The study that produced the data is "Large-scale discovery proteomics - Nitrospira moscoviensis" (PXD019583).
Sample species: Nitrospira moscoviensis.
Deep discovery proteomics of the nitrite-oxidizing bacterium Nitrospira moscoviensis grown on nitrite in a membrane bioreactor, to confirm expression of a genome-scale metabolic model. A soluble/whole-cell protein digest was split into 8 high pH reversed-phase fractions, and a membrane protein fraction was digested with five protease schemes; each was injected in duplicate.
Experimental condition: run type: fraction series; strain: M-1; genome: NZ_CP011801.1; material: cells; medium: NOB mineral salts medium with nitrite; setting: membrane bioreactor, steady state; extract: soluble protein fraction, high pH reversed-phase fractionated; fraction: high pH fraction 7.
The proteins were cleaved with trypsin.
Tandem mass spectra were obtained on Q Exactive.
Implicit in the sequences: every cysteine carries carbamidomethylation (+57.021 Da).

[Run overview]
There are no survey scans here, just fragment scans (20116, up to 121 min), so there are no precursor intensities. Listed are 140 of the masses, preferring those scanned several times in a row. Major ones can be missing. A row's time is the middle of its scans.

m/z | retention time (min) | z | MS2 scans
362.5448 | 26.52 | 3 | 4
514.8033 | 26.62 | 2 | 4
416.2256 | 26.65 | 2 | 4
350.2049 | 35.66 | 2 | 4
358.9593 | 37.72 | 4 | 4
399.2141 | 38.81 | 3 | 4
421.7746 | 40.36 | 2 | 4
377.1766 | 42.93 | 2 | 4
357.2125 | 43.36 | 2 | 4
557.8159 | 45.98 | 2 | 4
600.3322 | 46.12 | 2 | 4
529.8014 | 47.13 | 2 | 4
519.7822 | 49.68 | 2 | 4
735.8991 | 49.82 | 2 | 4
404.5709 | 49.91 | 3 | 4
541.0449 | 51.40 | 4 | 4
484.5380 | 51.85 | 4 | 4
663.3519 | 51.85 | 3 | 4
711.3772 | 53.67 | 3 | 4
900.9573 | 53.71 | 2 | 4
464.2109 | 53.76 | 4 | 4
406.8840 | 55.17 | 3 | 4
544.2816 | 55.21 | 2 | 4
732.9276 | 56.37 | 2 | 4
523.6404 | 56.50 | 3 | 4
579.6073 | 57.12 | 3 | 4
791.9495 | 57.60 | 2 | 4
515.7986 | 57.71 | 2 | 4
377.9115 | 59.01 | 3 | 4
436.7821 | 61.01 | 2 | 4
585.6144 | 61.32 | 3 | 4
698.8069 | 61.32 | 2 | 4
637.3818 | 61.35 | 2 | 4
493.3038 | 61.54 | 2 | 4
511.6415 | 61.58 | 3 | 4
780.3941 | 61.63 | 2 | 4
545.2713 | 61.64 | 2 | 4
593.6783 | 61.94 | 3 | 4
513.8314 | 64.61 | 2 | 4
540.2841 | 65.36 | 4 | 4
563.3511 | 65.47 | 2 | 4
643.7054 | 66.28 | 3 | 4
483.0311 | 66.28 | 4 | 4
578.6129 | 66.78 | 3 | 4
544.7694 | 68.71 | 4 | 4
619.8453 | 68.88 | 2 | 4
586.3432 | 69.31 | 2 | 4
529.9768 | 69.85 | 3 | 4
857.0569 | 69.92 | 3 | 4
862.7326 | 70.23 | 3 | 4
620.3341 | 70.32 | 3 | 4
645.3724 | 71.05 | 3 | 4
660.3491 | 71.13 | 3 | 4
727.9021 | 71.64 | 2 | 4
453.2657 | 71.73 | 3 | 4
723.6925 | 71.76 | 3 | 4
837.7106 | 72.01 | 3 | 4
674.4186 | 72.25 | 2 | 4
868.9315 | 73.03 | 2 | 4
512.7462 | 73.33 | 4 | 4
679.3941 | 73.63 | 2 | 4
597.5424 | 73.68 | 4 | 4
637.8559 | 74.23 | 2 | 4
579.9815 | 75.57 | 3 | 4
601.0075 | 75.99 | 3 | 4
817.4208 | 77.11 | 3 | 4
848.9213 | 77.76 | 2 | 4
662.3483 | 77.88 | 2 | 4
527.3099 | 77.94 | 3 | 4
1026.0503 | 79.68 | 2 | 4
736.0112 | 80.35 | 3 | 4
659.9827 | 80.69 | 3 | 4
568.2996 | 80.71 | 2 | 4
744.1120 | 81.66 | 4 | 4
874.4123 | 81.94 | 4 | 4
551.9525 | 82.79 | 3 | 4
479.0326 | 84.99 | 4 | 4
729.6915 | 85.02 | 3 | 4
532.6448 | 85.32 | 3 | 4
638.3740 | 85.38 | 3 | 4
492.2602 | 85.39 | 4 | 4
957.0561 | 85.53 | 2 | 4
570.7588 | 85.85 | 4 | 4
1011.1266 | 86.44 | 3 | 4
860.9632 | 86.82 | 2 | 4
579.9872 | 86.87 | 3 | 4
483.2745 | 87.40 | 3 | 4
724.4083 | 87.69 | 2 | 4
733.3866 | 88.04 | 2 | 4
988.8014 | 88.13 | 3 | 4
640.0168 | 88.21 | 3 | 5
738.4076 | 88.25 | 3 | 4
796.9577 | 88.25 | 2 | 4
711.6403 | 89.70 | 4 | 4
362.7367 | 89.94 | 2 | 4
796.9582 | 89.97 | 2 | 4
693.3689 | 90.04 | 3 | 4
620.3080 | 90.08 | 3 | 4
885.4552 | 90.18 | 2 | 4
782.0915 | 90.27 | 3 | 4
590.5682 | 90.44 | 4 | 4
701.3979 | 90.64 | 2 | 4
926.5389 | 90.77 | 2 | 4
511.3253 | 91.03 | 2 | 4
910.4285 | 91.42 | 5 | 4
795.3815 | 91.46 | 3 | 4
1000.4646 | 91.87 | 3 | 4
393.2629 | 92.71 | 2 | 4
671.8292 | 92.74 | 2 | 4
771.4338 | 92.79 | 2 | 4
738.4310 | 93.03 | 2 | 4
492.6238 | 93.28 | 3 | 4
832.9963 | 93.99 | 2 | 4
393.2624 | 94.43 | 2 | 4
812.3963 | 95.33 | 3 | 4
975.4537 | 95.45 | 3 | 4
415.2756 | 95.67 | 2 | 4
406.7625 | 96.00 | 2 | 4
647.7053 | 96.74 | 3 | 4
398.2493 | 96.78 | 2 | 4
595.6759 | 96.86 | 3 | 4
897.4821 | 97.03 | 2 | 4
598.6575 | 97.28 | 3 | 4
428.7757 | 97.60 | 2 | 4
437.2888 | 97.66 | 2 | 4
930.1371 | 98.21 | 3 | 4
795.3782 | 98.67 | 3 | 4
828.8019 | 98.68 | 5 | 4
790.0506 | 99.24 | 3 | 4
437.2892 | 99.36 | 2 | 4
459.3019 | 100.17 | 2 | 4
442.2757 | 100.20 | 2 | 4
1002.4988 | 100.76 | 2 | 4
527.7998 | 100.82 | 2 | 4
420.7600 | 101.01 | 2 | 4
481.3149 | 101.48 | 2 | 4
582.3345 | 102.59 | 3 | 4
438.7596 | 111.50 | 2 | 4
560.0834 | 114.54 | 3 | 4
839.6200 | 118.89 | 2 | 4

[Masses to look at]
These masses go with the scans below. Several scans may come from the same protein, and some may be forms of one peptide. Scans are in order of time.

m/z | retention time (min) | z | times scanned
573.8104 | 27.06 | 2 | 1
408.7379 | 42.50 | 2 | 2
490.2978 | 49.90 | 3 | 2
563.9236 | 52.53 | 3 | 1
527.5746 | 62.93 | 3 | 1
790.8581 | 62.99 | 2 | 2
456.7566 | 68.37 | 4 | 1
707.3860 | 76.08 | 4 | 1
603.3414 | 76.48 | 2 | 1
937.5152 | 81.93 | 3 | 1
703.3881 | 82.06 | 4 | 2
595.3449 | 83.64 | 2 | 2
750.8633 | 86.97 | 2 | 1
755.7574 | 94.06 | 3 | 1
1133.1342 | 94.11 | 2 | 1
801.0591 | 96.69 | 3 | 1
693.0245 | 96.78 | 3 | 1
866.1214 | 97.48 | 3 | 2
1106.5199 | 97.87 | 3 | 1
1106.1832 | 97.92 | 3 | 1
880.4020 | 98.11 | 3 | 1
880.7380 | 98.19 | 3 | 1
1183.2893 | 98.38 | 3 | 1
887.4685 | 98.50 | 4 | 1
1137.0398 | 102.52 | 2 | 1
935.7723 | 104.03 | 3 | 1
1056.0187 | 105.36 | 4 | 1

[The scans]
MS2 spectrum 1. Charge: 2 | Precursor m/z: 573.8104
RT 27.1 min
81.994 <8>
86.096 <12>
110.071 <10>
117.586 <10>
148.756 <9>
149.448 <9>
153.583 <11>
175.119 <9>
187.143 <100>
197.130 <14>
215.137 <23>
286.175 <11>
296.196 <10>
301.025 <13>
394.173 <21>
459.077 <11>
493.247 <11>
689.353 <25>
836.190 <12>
Marked peaks: 394.173 = y3 +CSK; 493.247 = y4 +V; 689.353 = y6 +PV; 215.137 = b2 +TI; 286.175 = b3 +A; 197.130 = b2-H2O; 187.143 = a2; 296.196 = internal PVV; 86.096 = Imm-L/I
ID: TIAATPVVCSK, probability 0.99

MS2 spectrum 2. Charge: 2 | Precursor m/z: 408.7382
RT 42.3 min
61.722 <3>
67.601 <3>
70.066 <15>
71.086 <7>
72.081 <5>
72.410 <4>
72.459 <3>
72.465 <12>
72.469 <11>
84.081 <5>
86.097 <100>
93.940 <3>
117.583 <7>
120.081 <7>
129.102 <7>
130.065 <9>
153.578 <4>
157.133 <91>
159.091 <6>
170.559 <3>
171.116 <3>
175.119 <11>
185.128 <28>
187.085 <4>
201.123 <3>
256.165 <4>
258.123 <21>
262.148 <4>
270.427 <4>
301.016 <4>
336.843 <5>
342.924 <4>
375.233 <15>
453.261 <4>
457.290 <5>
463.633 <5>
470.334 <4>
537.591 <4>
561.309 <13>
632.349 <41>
Marked peaks: 175.119 = y1 +R; 262.148 = y2 +S; 375.233 = y3 +I; 561.309 = y4 +W; 632.349 = y5 +A; 185.128 = b2 +AI; 256.165 = b3 +A; 157.133 = a2; 201.123 = internal IS; 258.123 = internal AW; 86.097 = Imm-L/I; 159.091 = Imm-W
ID: AIAWISR, probability 0.99

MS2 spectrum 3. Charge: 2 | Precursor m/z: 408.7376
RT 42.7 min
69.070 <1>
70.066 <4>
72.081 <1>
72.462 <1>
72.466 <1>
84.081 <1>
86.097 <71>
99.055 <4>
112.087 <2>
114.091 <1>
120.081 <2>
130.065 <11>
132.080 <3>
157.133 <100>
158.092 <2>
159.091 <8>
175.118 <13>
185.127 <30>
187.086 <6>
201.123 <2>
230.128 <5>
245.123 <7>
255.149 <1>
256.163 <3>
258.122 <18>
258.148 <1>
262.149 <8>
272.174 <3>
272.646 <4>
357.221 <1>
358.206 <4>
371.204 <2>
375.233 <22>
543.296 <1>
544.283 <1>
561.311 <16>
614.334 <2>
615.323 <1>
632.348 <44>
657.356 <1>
The same precursor as scan 2 and at about the same time. Recurring here: that scan's b2, b3, y1, y2, y3, y4 and y5.
Marked peaks: 175.118 = y1 +R; 262.149 = y2 +S; 375.233 = y3 +I; 561.311 = y4 +W; 632.348 = y5 +A; 185.127 = b2 +AI; 256.163 = b3 +A; 158.092 = y1-NH3; 245.123 = y2-NH3; 357.221 = y3-H2O; 358.206 = y3-NH3; 543.296 = y4-H2O; 544.283 = y4-NH3; 272.646 = y4-NH3²⁺; 614.334 = y5-H2O; 615.323 = y5-NH3; 157.133 = a2; 201.123 = internal IS; 230.128 = internal AW-CO; 258.122 = internal AW; 371.204 = internal IAW; 86.097 = Imm-L/I; 112.087 = Imm-R-NH3; 159.091 = Imm-W
ID: AIAWISR, probability 0.99

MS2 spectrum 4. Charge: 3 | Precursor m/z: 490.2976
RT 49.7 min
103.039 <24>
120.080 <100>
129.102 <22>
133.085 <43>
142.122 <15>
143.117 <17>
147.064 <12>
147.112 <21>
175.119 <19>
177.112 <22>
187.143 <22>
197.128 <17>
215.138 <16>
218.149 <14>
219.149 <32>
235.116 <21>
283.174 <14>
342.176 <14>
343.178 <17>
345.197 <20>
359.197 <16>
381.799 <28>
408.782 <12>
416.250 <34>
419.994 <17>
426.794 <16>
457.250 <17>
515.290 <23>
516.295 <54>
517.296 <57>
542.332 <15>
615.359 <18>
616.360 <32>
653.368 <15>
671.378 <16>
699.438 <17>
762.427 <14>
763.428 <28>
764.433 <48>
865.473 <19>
Marked peaks: 147.112 = y1 +K; 218.149 = y2 +A; 416.250 = y4 +PT; 699.438 = y7 +GIL; 457.250 = b5; 671.378 = b7 +LT; 129.102 = y1-H2O; 120.080 = b2-NH3²⁺; 653.368 = b7-H2O
ID: RVGGSLTVGILPTAK, probability 0.90

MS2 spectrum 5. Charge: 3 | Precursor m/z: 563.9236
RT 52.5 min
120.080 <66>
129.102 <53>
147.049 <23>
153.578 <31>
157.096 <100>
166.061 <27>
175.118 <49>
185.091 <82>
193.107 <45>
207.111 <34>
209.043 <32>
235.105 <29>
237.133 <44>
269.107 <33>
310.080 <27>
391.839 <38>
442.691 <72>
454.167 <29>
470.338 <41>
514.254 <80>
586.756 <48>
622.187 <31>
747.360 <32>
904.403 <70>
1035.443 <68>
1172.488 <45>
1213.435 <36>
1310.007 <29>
Marked peaks: 175.118 = y1 +R; 514.254 = y4 +HMA; 904.403 = y8; 1035.443 = y9 +M; 586.756 = y10²⁺ +H; 185.091 = b2 +SP; 157.096 = a2; 207.111 = internal SF-CO; 235.105 = internal SF; 237.133 = internal VH; 269.107 = internal HM; 120.080 = Imm-F
ID: SPSFVHMGAFDHMAR, probability 0.90

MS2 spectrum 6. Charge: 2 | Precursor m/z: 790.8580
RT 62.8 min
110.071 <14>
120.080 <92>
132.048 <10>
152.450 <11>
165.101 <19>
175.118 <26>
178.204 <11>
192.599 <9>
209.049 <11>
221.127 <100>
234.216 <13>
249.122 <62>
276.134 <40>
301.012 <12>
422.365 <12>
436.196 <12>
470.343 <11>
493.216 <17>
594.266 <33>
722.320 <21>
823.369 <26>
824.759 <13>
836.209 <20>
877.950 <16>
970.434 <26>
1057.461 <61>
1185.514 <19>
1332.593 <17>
Marked peaks: 175.118 = y1 +R; 436.196 = y3 +CT; 493.216 = y4 +G; 594.266 = y5 +T; 722.320 = y6 +Q; 823.369 = y7 +T; 970.434 = y8 +F; 1057.461 = y9 +S; 1185.514 = y10 +Q; 1332.593 = y11 +F; 249.122 = b2 +TF; 221.127 = a2; 276.134 = internal FQ; 120.080 = Imm-F
ID: TFFQSFTQTGCTR, probability 0.99

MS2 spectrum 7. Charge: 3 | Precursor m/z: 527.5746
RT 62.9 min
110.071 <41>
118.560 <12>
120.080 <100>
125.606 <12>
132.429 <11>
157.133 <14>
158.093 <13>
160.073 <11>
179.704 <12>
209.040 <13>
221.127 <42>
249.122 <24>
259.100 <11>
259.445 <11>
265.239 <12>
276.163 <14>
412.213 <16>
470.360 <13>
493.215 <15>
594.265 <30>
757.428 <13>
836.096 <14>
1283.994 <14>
The same neutral mass as scan 6, in a different charge state and at about the same time. Recurring here: scan 6's b2, y4 and y5.
Marked peaks: 276.163 = y2 +TR; 493.215 = y4 +GC; 594.265 = y5 +T; 249.122 = b2 +TF; 158.093 = y1-NH3; 221.127 = a2; 120.080 = Imm-F
ID: TFFQSFTQTGCTR, probability 0.90

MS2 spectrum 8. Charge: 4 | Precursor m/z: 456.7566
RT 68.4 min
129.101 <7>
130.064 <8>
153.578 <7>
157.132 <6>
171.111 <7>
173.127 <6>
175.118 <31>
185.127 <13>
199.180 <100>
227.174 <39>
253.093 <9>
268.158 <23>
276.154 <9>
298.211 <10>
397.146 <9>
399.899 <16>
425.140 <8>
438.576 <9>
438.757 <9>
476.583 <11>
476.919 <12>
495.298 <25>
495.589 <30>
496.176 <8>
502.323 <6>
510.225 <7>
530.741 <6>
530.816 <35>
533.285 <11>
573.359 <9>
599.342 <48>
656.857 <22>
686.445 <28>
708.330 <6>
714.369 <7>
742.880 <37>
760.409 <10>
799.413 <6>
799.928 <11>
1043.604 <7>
Marked peaks: 175.118 = y1 +R; 268.158 = y4²⁺ +GFR; 438.757 = y7²⁺ +VLE; 495.298 = y8²⁺ +L; 530.816 = y9²⁺ +A; 599.342 = y10²⁺ +H; 399.899 = y10³⁺; 656.857 = y11²⁺ +D; 714.369 = y12²⁺ +D; 476.583 = y12³⁺; 742.880 = y13²⁺ +G; 495.589 = y13³⁺; 799.413 = y14²⁺ +L; 533.285 = y14³⁺; 227.174 = b2 +IL; 760.409 = y6-NH3; 1043.604 = y9-NH3; 199.180 = a2; 157.132 = internal AL-CO; 171.111 = internal LG; 185.127 = internal AL; 253.093 = internal DH; 425.140 = internal GDDH; 476.919 = y12³⁺+i
ID: ILLGDDHALVLEGFRR, probability 0.99

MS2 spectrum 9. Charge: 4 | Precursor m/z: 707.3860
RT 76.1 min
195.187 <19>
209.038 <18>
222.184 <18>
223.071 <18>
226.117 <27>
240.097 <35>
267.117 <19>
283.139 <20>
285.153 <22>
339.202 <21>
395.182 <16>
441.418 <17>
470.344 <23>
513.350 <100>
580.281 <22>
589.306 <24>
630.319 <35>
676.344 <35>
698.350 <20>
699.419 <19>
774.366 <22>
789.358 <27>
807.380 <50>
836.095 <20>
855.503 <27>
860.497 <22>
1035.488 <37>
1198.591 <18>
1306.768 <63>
Marked peaks: 513.350 = y4; 699.419 = y6 +AD; 855.503 = y8 +GV; 1306.768 = y13; 860.497 = y17²⁺; 789.358 = b7; 1035.488 = b9 +FV; 240.097 = b2-NH3; 226.117 = internal PAG; 339.202 = internal PAGL
ID: QQGQTVM(ox)FVAIDGKPAGLLGVADPIKR selected as M+1, probability 0.90

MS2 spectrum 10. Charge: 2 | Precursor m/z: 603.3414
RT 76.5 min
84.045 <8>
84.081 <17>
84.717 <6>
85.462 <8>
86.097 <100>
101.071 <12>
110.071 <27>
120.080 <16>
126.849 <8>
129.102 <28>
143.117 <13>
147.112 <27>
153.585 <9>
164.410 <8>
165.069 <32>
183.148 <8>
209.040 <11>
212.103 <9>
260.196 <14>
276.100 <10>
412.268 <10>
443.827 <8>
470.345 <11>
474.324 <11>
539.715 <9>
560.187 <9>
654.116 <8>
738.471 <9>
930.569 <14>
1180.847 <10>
Marked peaks: 147.112 = y1 +K; 260.196 = y2 +L; 474.324 = y4 +TL; 930.569 = y8; 276.100 = b2 +M(ox)Q; 129.102 = y1-H2O; 212.103 = b2-CH4SO; 84.045 = Imm-E-H2O; 84.081 = Imm-K-NH3; 86.097 = Imm-L/I; 101.071 = Imm-Q
ID: M(ox)QTLIETLLK, probability 0.90

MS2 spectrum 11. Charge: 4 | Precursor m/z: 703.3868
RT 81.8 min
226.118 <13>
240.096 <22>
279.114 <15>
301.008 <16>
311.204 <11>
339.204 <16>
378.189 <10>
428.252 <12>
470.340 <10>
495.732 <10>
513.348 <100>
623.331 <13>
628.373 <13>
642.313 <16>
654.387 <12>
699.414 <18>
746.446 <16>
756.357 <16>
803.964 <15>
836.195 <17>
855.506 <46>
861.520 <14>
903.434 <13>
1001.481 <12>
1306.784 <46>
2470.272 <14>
Marked peaks: 513.348 = y4; 628.373 = y5 +D; 699.414 = y6 +A; 855.506 = y8 +GV; 428.252 = y8²⁺; 1306.784 = y13; 746.446 = y15²⁺ +GK; 803.964 = y16²⁺ +D; 642.313 = b6; 240.096 = b2-NH3; 1001.481 = b9-H2O; 226.118 = internal PAG; 279.114 = internal MF; 339.204 = internal PAGL
ID: QQGQTVMFVAIDGKPAGLLGVADPIKR selected as M+1, probability 0.90

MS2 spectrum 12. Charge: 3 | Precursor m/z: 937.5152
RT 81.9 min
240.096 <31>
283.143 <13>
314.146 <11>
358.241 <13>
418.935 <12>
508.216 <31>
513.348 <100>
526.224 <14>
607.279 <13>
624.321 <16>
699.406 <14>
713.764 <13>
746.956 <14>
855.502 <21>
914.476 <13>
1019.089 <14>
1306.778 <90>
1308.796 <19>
Marked peaks: 513.348 = y4; 699.406 = y6 +AD; 855.502 = y8 +GV; 1306.778 = y13; 1019.089 = y20²⁺; 314.146 = b3 +QQG; 240.096 = b2-NH3; 526.224 = b5-NH3
ID: QQGQTVMFVAIDGKPAGLLGVADPIKR selected as M+1, probability 0.60

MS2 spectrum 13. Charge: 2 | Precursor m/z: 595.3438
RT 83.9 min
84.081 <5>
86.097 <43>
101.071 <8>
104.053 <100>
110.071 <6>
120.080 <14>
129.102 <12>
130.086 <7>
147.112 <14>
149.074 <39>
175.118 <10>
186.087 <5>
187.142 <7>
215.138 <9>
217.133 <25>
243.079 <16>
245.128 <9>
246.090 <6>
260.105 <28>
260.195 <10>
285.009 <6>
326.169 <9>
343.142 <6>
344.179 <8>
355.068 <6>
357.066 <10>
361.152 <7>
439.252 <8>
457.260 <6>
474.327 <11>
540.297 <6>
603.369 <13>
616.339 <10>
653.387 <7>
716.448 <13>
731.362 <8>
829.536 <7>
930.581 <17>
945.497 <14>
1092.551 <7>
Against scan 10, this peptide measures about 16.00 Da lighter. Recurring here: that scan's y1, y2, y4 and y8. Shifted by that mass: scan 10's b2 to 260.105.
Marked peaks: 147.112 = y1 +K; 260.195 = y2 +L; 474.327 = y4 +TL; 603.369 = y5 +E; 716.448 = y6 +I; 829.536 = y7 +L; 930.581 = y8 +T; 260.105 = b2 +MQ; 361.152 = b3 +T; 129.102 = y1-H2O; 130.086 = y1-NH3; 243.079 = b2-NH3; 343.142 = b3-H2O; 187.142 = internal TL-CO; 215.138 = internal TL; 326.169 = internal IET-H2O; 344.179 = internal IET; 457.260 = internal TLIE; 84.081 = Imm-K-NH3; 86.097 = Imm-L/I; 101.071 = Imm-Q; 104.053 = Imm-M
ID: MQTLIETLLK, probability 0.99

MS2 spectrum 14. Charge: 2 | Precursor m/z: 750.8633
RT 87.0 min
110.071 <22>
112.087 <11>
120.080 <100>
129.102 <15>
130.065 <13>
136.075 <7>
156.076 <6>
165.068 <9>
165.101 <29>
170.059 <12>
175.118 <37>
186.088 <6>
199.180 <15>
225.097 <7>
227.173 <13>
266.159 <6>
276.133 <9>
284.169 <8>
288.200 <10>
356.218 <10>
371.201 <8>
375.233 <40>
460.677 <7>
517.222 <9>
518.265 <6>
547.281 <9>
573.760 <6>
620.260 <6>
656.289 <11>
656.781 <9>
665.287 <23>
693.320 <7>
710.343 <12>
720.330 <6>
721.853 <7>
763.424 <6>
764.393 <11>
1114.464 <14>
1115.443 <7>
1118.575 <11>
Marked peaks: -
ID: unknown

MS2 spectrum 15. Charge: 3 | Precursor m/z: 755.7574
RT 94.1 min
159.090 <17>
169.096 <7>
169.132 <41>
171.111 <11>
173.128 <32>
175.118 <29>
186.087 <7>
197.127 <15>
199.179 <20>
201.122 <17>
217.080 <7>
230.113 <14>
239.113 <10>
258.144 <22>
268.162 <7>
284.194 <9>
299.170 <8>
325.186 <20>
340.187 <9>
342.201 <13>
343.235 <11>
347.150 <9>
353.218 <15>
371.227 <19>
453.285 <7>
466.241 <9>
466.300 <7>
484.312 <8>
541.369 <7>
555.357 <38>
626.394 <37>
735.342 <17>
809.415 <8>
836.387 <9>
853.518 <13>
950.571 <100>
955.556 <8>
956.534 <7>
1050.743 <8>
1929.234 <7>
Marked peaks: 175.118 = y1 +R; 555.357 = y5; 626.394 = y6 +A; 853.518 = y8 +VQ; 950.571 = y9 +P; 201.122 = b2 +SI; 258.144 = b3 +G; 371.227 = b4 +L; 484.312 = b5 +L; 353.218 = b4-H2O; 466.300 = b5-H2O; 173.128 = a2; 343.235 = a4; 169.096 = internal AP; 169.132 = internal PV-CO; 171.111 = internal IG; 186.087 = internal GQ; 197.127 = internal PV; 217.080 = internal TD; 230.113 = internal TQ; 268.162 = internal PLG; 284.194 = internal IGL; 299.170 = internal LGQ; 325.186 = internal QPV
ID: SIGLLGQLSTDTQPVQAPLGLR selected as M+1, probability 0.90

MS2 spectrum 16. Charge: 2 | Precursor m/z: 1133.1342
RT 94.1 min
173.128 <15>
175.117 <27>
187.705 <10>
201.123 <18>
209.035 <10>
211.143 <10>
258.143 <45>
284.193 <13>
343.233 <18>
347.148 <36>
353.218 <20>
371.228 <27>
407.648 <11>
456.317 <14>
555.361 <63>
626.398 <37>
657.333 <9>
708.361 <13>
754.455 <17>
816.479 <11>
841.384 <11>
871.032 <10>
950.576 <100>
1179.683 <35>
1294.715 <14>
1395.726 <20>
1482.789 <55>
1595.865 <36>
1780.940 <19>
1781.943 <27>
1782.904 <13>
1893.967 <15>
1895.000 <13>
Marked peaks: 175.117 = y1 +R; 555.361 = y5; 626.398 = y6 +A; 754.455 = y7 +Q; 950.576 = y9 +PV; 1179.683 = y11 +TQ; 1294.715 = y12 +D; 1482.789 = y14 +ST; 1595.865 = y15 +L; 1780.940 = y17 +GQ; 201.123 = b2 +SI; 258.143 = b3 +G; 371.228 = b4 +L; 353.218 = b4-H2O; 173.128 = a2; 343.233 = a4; 211.143 = internal PL; 1781.943 = y17+i
ID: SIGLLGQLSTDTQPVQAPLGLR selected as M+1, probability 0.98

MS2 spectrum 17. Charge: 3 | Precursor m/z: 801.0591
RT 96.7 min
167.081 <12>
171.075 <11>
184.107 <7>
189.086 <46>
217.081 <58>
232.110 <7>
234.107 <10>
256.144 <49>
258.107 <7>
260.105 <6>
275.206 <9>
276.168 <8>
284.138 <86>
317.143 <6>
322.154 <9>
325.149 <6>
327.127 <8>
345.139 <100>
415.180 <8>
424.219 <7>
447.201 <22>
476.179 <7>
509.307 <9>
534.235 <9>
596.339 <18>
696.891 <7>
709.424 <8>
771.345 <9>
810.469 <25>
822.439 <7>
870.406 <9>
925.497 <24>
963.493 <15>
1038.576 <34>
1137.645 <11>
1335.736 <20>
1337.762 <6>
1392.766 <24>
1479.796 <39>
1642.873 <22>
Marked peaks: 275.206 = y2 +KK; 509.307 = y4 +SF; 596.339 = y5 +S; 709.424 = y6 +L; 810.469 = y7 +T; 925.497 = y8 +D; 1038.576 = y9 +L; 1137.645 = y10 +V; 1335.736 = y12 +PT; 1392.766 = y13 +G; 696.891 = y13²⁺; 1479.796 = y14 +S; 1642.873 = y15 +Y; 963.493 = y17²⁺ +PW; 217.081 = b2 +SE; 345.139 = b3 +Q; 476.179 = b4 +M; 327.127 = b3-H2O; 189.086 = a2; 317.143 = a3; 232.110 = internal QM-CO; 256.144 = internal PW-CO; 258.107 = internal EQ; 260.105 = internal QM; 276.168 = internal FK; 284.138 = internal PW; 415.180 = internal MPW; 447.201 = internal PWY; 534.235 = internal PWYS
ID: SEQMPWYSGPTVLDTLSSFKK, probability 0.99

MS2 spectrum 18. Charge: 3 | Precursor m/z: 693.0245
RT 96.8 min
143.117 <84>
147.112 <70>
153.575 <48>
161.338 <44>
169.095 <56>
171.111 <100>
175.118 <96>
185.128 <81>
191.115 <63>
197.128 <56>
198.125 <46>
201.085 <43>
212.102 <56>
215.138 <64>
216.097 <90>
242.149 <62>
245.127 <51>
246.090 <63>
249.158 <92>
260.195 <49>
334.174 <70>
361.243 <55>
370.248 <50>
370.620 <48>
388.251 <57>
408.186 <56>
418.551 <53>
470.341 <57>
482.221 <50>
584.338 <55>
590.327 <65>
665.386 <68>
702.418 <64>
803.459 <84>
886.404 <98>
Marked peaks: 147.112 = y1 +K; 260.195 = y2 +L; 388.251 = y3 +Q; 702.418 = y6 +SQV; 803.459 = y7 +T; 246.090 = b2 +MN; 886.404 = b8; 242.149 = internal AGL
ID: MNQQLEAAFAGLTSQVQLK, probability 0.90

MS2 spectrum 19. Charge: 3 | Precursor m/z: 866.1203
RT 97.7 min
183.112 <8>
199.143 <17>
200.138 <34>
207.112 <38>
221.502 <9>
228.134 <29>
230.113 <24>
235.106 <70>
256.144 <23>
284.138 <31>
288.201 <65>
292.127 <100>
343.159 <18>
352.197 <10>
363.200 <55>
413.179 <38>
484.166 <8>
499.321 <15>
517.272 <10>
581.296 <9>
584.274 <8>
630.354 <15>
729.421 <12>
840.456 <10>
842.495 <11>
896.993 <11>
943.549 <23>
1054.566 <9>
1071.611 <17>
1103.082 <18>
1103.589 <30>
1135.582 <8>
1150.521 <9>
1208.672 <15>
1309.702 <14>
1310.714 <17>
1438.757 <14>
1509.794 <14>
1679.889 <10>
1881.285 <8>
Marked peaks: -
ID: none found

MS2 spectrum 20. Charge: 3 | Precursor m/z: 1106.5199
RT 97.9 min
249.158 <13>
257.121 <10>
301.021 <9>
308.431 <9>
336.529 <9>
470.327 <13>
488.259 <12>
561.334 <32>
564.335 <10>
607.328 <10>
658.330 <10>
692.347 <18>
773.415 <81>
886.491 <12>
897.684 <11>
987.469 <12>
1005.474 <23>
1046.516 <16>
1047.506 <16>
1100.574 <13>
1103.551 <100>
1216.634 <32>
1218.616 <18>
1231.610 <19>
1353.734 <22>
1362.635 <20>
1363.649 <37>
Marked peaks: 561.334 = y5; 773.415 = y7 +PD; 886.491 = y8 +I; 1046.516 = y9 +C; 1103.551 = y10 +G; 1216.634 = y11 +I; 1100.574 = b10; 1231.610 = b11 +M; 1362.635 = b12 +M; 1363.649 = b12+i
ID: VPLGDGRYEIMMTSGCANFIGCIPDATTLR selected as M+2, probability 0.70 or VPLGDGRYEIMMTSGCAN(deam)FIGCIPDATTLR selected as M+1, probability 0.15
Either deamidation, or the instrument picked a heavier isotope.

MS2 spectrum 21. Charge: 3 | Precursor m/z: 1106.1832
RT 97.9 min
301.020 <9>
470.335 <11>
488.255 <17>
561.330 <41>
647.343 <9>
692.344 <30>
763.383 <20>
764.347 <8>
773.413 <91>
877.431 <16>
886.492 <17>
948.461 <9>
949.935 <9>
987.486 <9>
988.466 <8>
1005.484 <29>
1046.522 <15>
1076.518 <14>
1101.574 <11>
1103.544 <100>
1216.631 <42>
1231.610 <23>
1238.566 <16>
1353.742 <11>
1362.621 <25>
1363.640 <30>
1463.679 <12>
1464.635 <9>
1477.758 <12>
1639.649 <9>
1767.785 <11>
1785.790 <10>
Marked peaks: 561.330 = y5; 773.413 = y7 +PD; 886.492 = y8 +I; 1046.522 = y9 +C; 1103.544 = y10 +G; 1216.631 = y11 +I; 1477.758 = y13 +NF; 987.486 = b9; 1231.610 = b11 +IM; 1463.679 = b13 +MT; 1767.785 = b16 +SGC
ID: VPLGDGRYEIMMTSGCANFIGCIPDATTLR selected as M+1, probability 0.20 or VPLGDGRYEIMMTSGCAN(deam)FIGCIPDATTLR, probability 0.15

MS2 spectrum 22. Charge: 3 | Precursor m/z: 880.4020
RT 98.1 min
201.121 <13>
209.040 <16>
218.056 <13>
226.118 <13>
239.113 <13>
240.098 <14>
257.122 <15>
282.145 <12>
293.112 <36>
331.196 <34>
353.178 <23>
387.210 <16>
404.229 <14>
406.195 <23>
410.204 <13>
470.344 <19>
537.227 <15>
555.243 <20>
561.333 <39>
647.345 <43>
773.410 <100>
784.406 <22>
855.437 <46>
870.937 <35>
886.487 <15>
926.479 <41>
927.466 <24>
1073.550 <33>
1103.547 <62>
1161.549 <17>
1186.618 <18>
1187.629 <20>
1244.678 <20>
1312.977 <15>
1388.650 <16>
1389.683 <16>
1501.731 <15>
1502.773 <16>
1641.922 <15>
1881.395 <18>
Marked peaks: 561.333 = y5; 773.410 = y7 +PD; 387.210 = y7²⁺; 1103.547 = y10 +GCI; 293.112 = b2 +YE; 406.195 = b3 +I
ID: YEIMM(ox)TSGCANFIGCIPDATTLR selected as M+2, probability 0.70 or YEIM(ox)MTSGCANFIGCIPDATTLR selected as M+2, probability 0.20
Too few site-determining ions to place the modification firmly.

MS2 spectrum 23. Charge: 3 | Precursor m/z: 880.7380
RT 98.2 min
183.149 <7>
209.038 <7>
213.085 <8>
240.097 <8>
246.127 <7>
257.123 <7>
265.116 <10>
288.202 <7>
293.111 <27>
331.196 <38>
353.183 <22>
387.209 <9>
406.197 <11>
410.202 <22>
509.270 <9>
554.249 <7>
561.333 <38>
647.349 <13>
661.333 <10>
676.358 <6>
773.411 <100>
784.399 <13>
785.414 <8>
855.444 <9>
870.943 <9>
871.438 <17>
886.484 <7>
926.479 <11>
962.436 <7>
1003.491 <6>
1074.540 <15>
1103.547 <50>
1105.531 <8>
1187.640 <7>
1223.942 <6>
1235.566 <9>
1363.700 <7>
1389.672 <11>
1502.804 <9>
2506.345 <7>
Marked peaks: 288.202 = y2 +LR; 561.333 = y5 +ATT; 676.358 = y6 +D; 773.411 = y7 +P; 387.209 = y7²⁺; 1103.547 = y10 +GCI; 1363.700 = y12 +FI; 293.111 = b2 +YE; 406.197 = b3 +I; 265.116 = a2; 213.085 = internal PD
ID: YEIMM(ox)TSGCANFIGCIPDATTLR selected as M+3, probability 0.50 or YEIM(ox)MTSGCANFIGCIPDATTLR selected as M+3, probability 0.40
Too few site-determining ions to place the modification firmly.

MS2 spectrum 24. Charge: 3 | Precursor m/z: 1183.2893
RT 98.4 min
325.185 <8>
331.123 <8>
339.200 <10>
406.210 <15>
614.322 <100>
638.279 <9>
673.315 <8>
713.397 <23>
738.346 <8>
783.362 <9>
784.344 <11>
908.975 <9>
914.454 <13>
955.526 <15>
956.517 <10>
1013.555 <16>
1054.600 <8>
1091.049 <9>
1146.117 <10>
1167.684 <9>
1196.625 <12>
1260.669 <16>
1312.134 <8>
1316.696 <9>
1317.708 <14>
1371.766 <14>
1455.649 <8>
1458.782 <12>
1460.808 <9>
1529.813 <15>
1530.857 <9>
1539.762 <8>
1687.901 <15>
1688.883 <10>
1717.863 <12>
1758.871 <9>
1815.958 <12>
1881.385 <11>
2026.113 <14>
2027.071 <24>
Marked peaks: 614.322 = y6; 713.397 = y7 +V; 955.526 = y9 +NK; 1054.600 = y10 +V; 1167.684 = y11 +L; 1371.766 = y13 +GF; 1458.782 = y14 +S; 1529.813 = y15 +A; 1687.901 = y17 +SA; 1815.958 = y19 +GA; 2026.113 = y21 +PI; 1013.555 = y21²⁺; 1316.696 = y26²⁺; 914.454 = b8; 956.517 = y20-NH3²⁺; 325.185 = b3-H2O; 783.362 = b7-H2O; 784.344 = b7-NH3; 331.123 = internal TDN; 339.200 = internal PIGA
ID: IQTQTDNIIQTYTPIGASAASGFLVNKVPLGDGR selected as M+2, probability 0.90

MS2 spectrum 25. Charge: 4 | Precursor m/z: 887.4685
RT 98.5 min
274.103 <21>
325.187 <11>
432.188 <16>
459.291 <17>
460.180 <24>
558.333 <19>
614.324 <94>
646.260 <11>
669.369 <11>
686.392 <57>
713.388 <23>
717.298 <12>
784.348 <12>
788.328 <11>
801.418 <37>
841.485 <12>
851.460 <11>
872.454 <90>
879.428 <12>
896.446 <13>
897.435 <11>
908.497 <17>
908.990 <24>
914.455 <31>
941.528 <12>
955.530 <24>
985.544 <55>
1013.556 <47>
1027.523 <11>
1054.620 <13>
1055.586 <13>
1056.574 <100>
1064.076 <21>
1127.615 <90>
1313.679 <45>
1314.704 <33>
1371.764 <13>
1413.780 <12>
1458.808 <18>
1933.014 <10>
Marked peaks: 614.324 = y6; 713.388 = y7 +V; 841.485 = y8 +K; 955.530 = y9 +N; 1054.620 = y10 +V; 1371.764 = y13 +GFL; 686.392 = y13²⁺; 1458.808 = y14 +S; 908.497 = y19²⁺; 1013.556 = y21²⁺ +PI; 1064.076 = y22²⁺ +T; 914.455 = b8; 1027.523 = b9 +I; 1055.586 = y22-NH3²⁺; 325.187 = b3-H2O; 784.348 = b7-NH3; 896.446 = b8-H2O; 897.435 = b8-NH3
ID: IQTQTDNIIQTYTPIGASAASGFLVNKVPLGDGR selected as M+1, probability 0.90

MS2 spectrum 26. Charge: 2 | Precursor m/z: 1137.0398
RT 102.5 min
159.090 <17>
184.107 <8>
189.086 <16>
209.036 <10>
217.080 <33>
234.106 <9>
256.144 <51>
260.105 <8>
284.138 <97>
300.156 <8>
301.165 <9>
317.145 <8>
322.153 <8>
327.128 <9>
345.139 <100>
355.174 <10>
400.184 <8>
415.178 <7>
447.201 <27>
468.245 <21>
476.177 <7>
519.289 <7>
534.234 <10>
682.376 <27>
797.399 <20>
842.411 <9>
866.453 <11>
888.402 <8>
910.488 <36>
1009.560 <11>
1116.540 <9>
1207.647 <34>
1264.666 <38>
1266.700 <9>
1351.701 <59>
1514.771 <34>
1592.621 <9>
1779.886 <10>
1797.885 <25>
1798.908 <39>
Compared with scan 17, this peptide measures about 128.09 Da lighter. Shared peaks include scan 17's b2, b3 and b4. Shifted by that mass: that scan's y5 to 468.245 (y4 here), y7 to 682.376 (y6 here), y8 to 797.399 (y7 here), y9 to 910.488 (y8 here), y10 to 1009.560 (y9 here).
Marked peaks: 468.245 = y4; 682.376 = y6 +TL; 797.399 = y7 +D; 910.488 = y8 +L; 1009.560 = y9 +V; 1207.647 = y11 +PT; 1264.666 = y12 +G; 1351.701 = y13 +S; 1514.771 = y14 +Y; 1797.885 = y16 +PW; 217.080 = b2 +SE; 345.139 = b3 +Q; 476.177 = b4 +M; 842.411 = y15-NH3²⁺; 1779.886 = y16-H2O; 327.128 = b3-H2O; 189.086 = a2; 317.145 = a3; 256.144 = internal PW-CO; 260.105 = internal QM; 284.138 = internal PW; 415.178 = internal MPW; 447.201 = internal PWY; 534.234 = internal PWYS; 159.090 = Imm-W
ID: SEQMPWYSGPTVLDTLSSFK, probability 0.99

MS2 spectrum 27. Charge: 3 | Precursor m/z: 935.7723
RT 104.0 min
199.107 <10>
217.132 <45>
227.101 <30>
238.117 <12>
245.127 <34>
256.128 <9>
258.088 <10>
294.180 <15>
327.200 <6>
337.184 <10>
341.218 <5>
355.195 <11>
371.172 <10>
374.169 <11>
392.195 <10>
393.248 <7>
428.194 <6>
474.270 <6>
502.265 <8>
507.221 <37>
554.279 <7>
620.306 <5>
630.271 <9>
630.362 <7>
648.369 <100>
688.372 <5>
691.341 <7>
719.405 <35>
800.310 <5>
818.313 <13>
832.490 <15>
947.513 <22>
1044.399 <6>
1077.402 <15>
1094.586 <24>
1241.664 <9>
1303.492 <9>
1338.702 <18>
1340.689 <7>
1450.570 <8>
Marked peaks: 294.180 = y2 +FK; 393.248 = y3 +V; 648.369 = y6 +PGT; 719.405 = y7 +A; 832.490 = y8 +L; 947.513 = y9 +D; 1094.586 = y10 +F; 1338.702 = y12 +PF; 630.362 = y6-H2O; 258.088 = b3-H2O; 199.107 = internal EP-CO; 217.132 = internal FP-CO; 227.101 = internal EP; 238.117 = internal PGT-H2O; 245.127 = internal FP; 256.128 = internal PGT; 355.195 = internal PGTV; 371.172 = internal PCL; 374.169 = internal PEF; 392.195 = internal FPF; 428.194 = internal PCLG; 502.265 = internal PGTVF; 507.221 = internal PFFD; 620.306 = internal PFFDL; 691.341 = internal PFFDLA
ID: AGM(ox)PCLGCTEPEFPFFDLAPGTVFK selected as M+1, probability 0.70 or AGMPCLGCTEP(ox)EFPFFDLAPGTVFK selected as M+1, probability 0.15
Too few site-determining ions to place the modification firmly.

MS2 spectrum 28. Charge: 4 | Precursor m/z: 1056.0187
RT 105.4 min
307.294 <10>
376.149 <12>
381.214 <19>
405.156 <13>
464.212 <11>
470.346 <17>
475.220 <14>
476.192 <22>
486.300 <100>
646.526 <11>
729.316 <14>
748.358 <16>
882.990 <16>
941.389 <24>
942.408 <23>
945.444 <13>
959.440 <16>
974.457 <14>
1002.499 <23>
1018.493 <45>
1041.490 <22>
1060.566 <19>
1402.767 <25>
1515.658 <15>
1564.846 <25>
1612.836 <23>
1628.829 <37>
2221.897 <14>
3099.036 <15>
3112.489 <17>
Marked peaks: -
ID: not identified

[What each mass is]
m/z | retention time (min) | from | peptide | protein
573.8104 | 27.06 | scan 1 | TIAATPVVCSK | Lipoprotein (A0A0K2GGW7)
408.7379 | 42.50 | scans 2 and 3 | AIAWISR | Lipoprotein (A0A0K2GGW7)
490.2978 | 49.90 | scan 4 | RVGGSLTVGILPTAK | Cytochrome (A0A0K2GJR4)
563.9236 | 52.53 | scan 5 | SPSFVHMGAFDHMAR | nuoCD
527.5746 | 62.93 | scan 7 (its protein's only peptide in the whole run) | TFFQSFTQTGCTR | hupS (rests on one peptide)
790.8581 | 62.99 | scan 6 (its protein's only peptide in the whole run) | TFFQSFTQTGCTR | hupS (rests on one peptide)
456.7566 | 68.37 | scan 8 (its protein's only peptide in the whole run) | ILLGDDHALVLEGFRR | Response regulator, LuxR family (A0A0K2GHK1) (rests on one peptide)
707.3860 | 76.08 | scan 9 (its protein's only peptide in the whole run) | QQGQTVM(ox)FVAIDGKPAGLLGVADPIKR selected as M+1 | actP (rests on one peptide)
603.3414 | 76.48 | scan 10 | M(ox)QTLIETLLK | nuoCD
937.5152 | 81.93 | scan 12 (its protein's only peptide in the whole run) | QQGQTVMFVAIDGKPAGLLGVADPIKR selected as M+1 (uncertain) | actP, if the peptide is right (rests on one peptide)
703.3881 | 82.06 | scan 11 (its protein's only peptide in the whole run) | QQGQTVMFVAIDGKPAGLLGVADPIKR selected as M+1 | actP (rests on one peptide)
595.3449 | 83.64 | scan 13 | MQTLIETLLK | nuoCD
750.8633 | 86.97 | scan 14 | unknown | -
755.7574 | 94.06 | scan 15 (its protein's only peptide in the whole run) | SIGLLGQLSTDTQPVQAPLGLR selected as M+1 | Uncharacterized protein (A0A0K2G9F8) (rests on one peptide)
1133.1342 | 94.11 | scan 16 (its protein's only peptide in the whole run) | SIGLLGQLSTDTQPVQAPLGLR selected as M+1 | Uncharacterized protein (A0A0K2G9F8) (rests on one peptide)
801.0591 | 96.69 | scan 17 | SEQMPWYSGPTVLDTLSSFKK | cysNC
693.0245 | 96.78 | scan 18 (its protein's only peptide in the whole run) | MNQQLEAAFAGLTSQVQLK | histidine kinase (A0A0K2GHQ3) (rests on one peptide)
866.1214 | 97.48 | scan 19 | unknown | -
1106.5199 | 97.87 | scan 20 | VPLGDGRYEIMMTSGCANFIGCIPDATTLR selected as M+2 (uncertain) | Lipoprotein (A0A0K2GGW7)
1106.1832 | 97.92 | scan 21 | VPLGDGRYEIMMTSGCANFIGCIPDATTLR selected as M+1 (only a guess) | Lipoprotein (A0A0K2GGW7), if the peptide is right
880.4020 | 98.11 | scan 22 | YEIMM(ox)TSGCANFIGCIPDATTLR selected as M+2 (site uncertain) | Lipoprotein (A0A0K2GGW7)
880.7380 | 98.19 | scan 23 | YEIMM(ox)TSGCANFIGCIPDATTLR selected as M+3 (site uncertain) | Lipoprotein (A0A0K2GGW7)
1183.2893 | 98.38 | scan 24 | IQTQTDNIIQTYTPIGASAASGFLVNKVPLGDGR selected as M+2 | Lipoprotein (A0A0K2GGW7)
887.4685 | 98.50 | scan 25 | IQTQTDNIIQTYTPIGASAASGFLVNKVPLGDGR selected as M+1 | Lipoprotein (A0A0K2GGW7)
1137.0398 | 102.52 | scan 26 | SEQMPWYSGPTVLDTLSSFK | cysNC
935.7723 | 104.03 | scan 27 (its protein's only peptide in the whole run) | AGM(ox)PCLGCTEPEFPFFDLAPGTVFK selected as M+1 (site uncertain) | hupS (rests on one peptide)
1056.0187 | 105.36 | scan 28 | unknown | -

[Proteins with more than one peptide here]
- Scans 1, 2, 3, 20, 22, 23, 24 and 25: 5 peptides of Lipoprotein (NITMOv2_3791, A0A0K2GGW7). These scans cover residues 28-38, 49-55 and 61-117 of its 140 residues. Scan 21 may belong here too.
- Scans 5, 10 and 13: 2 peptides of NADH-quinone oxidoreductase, subunits C and D (nuoCD, A0A0K2G8R0). These scans cover residues 1-10 and 546-560 of its 583 residues.
- Scans 6, 7 and 27: 2 peptides of Putative NiFe hydrogenase small subunit (hupS, A0A088NA13). These scans cover residues 193-205 and 254-278 of its 320 residues.
- Scans 17 and 26: 2 peptides of sulfate adenylyltransferase (cysNC, A0A0K2G723). These scans cover residues 199-219 of its 616 residues.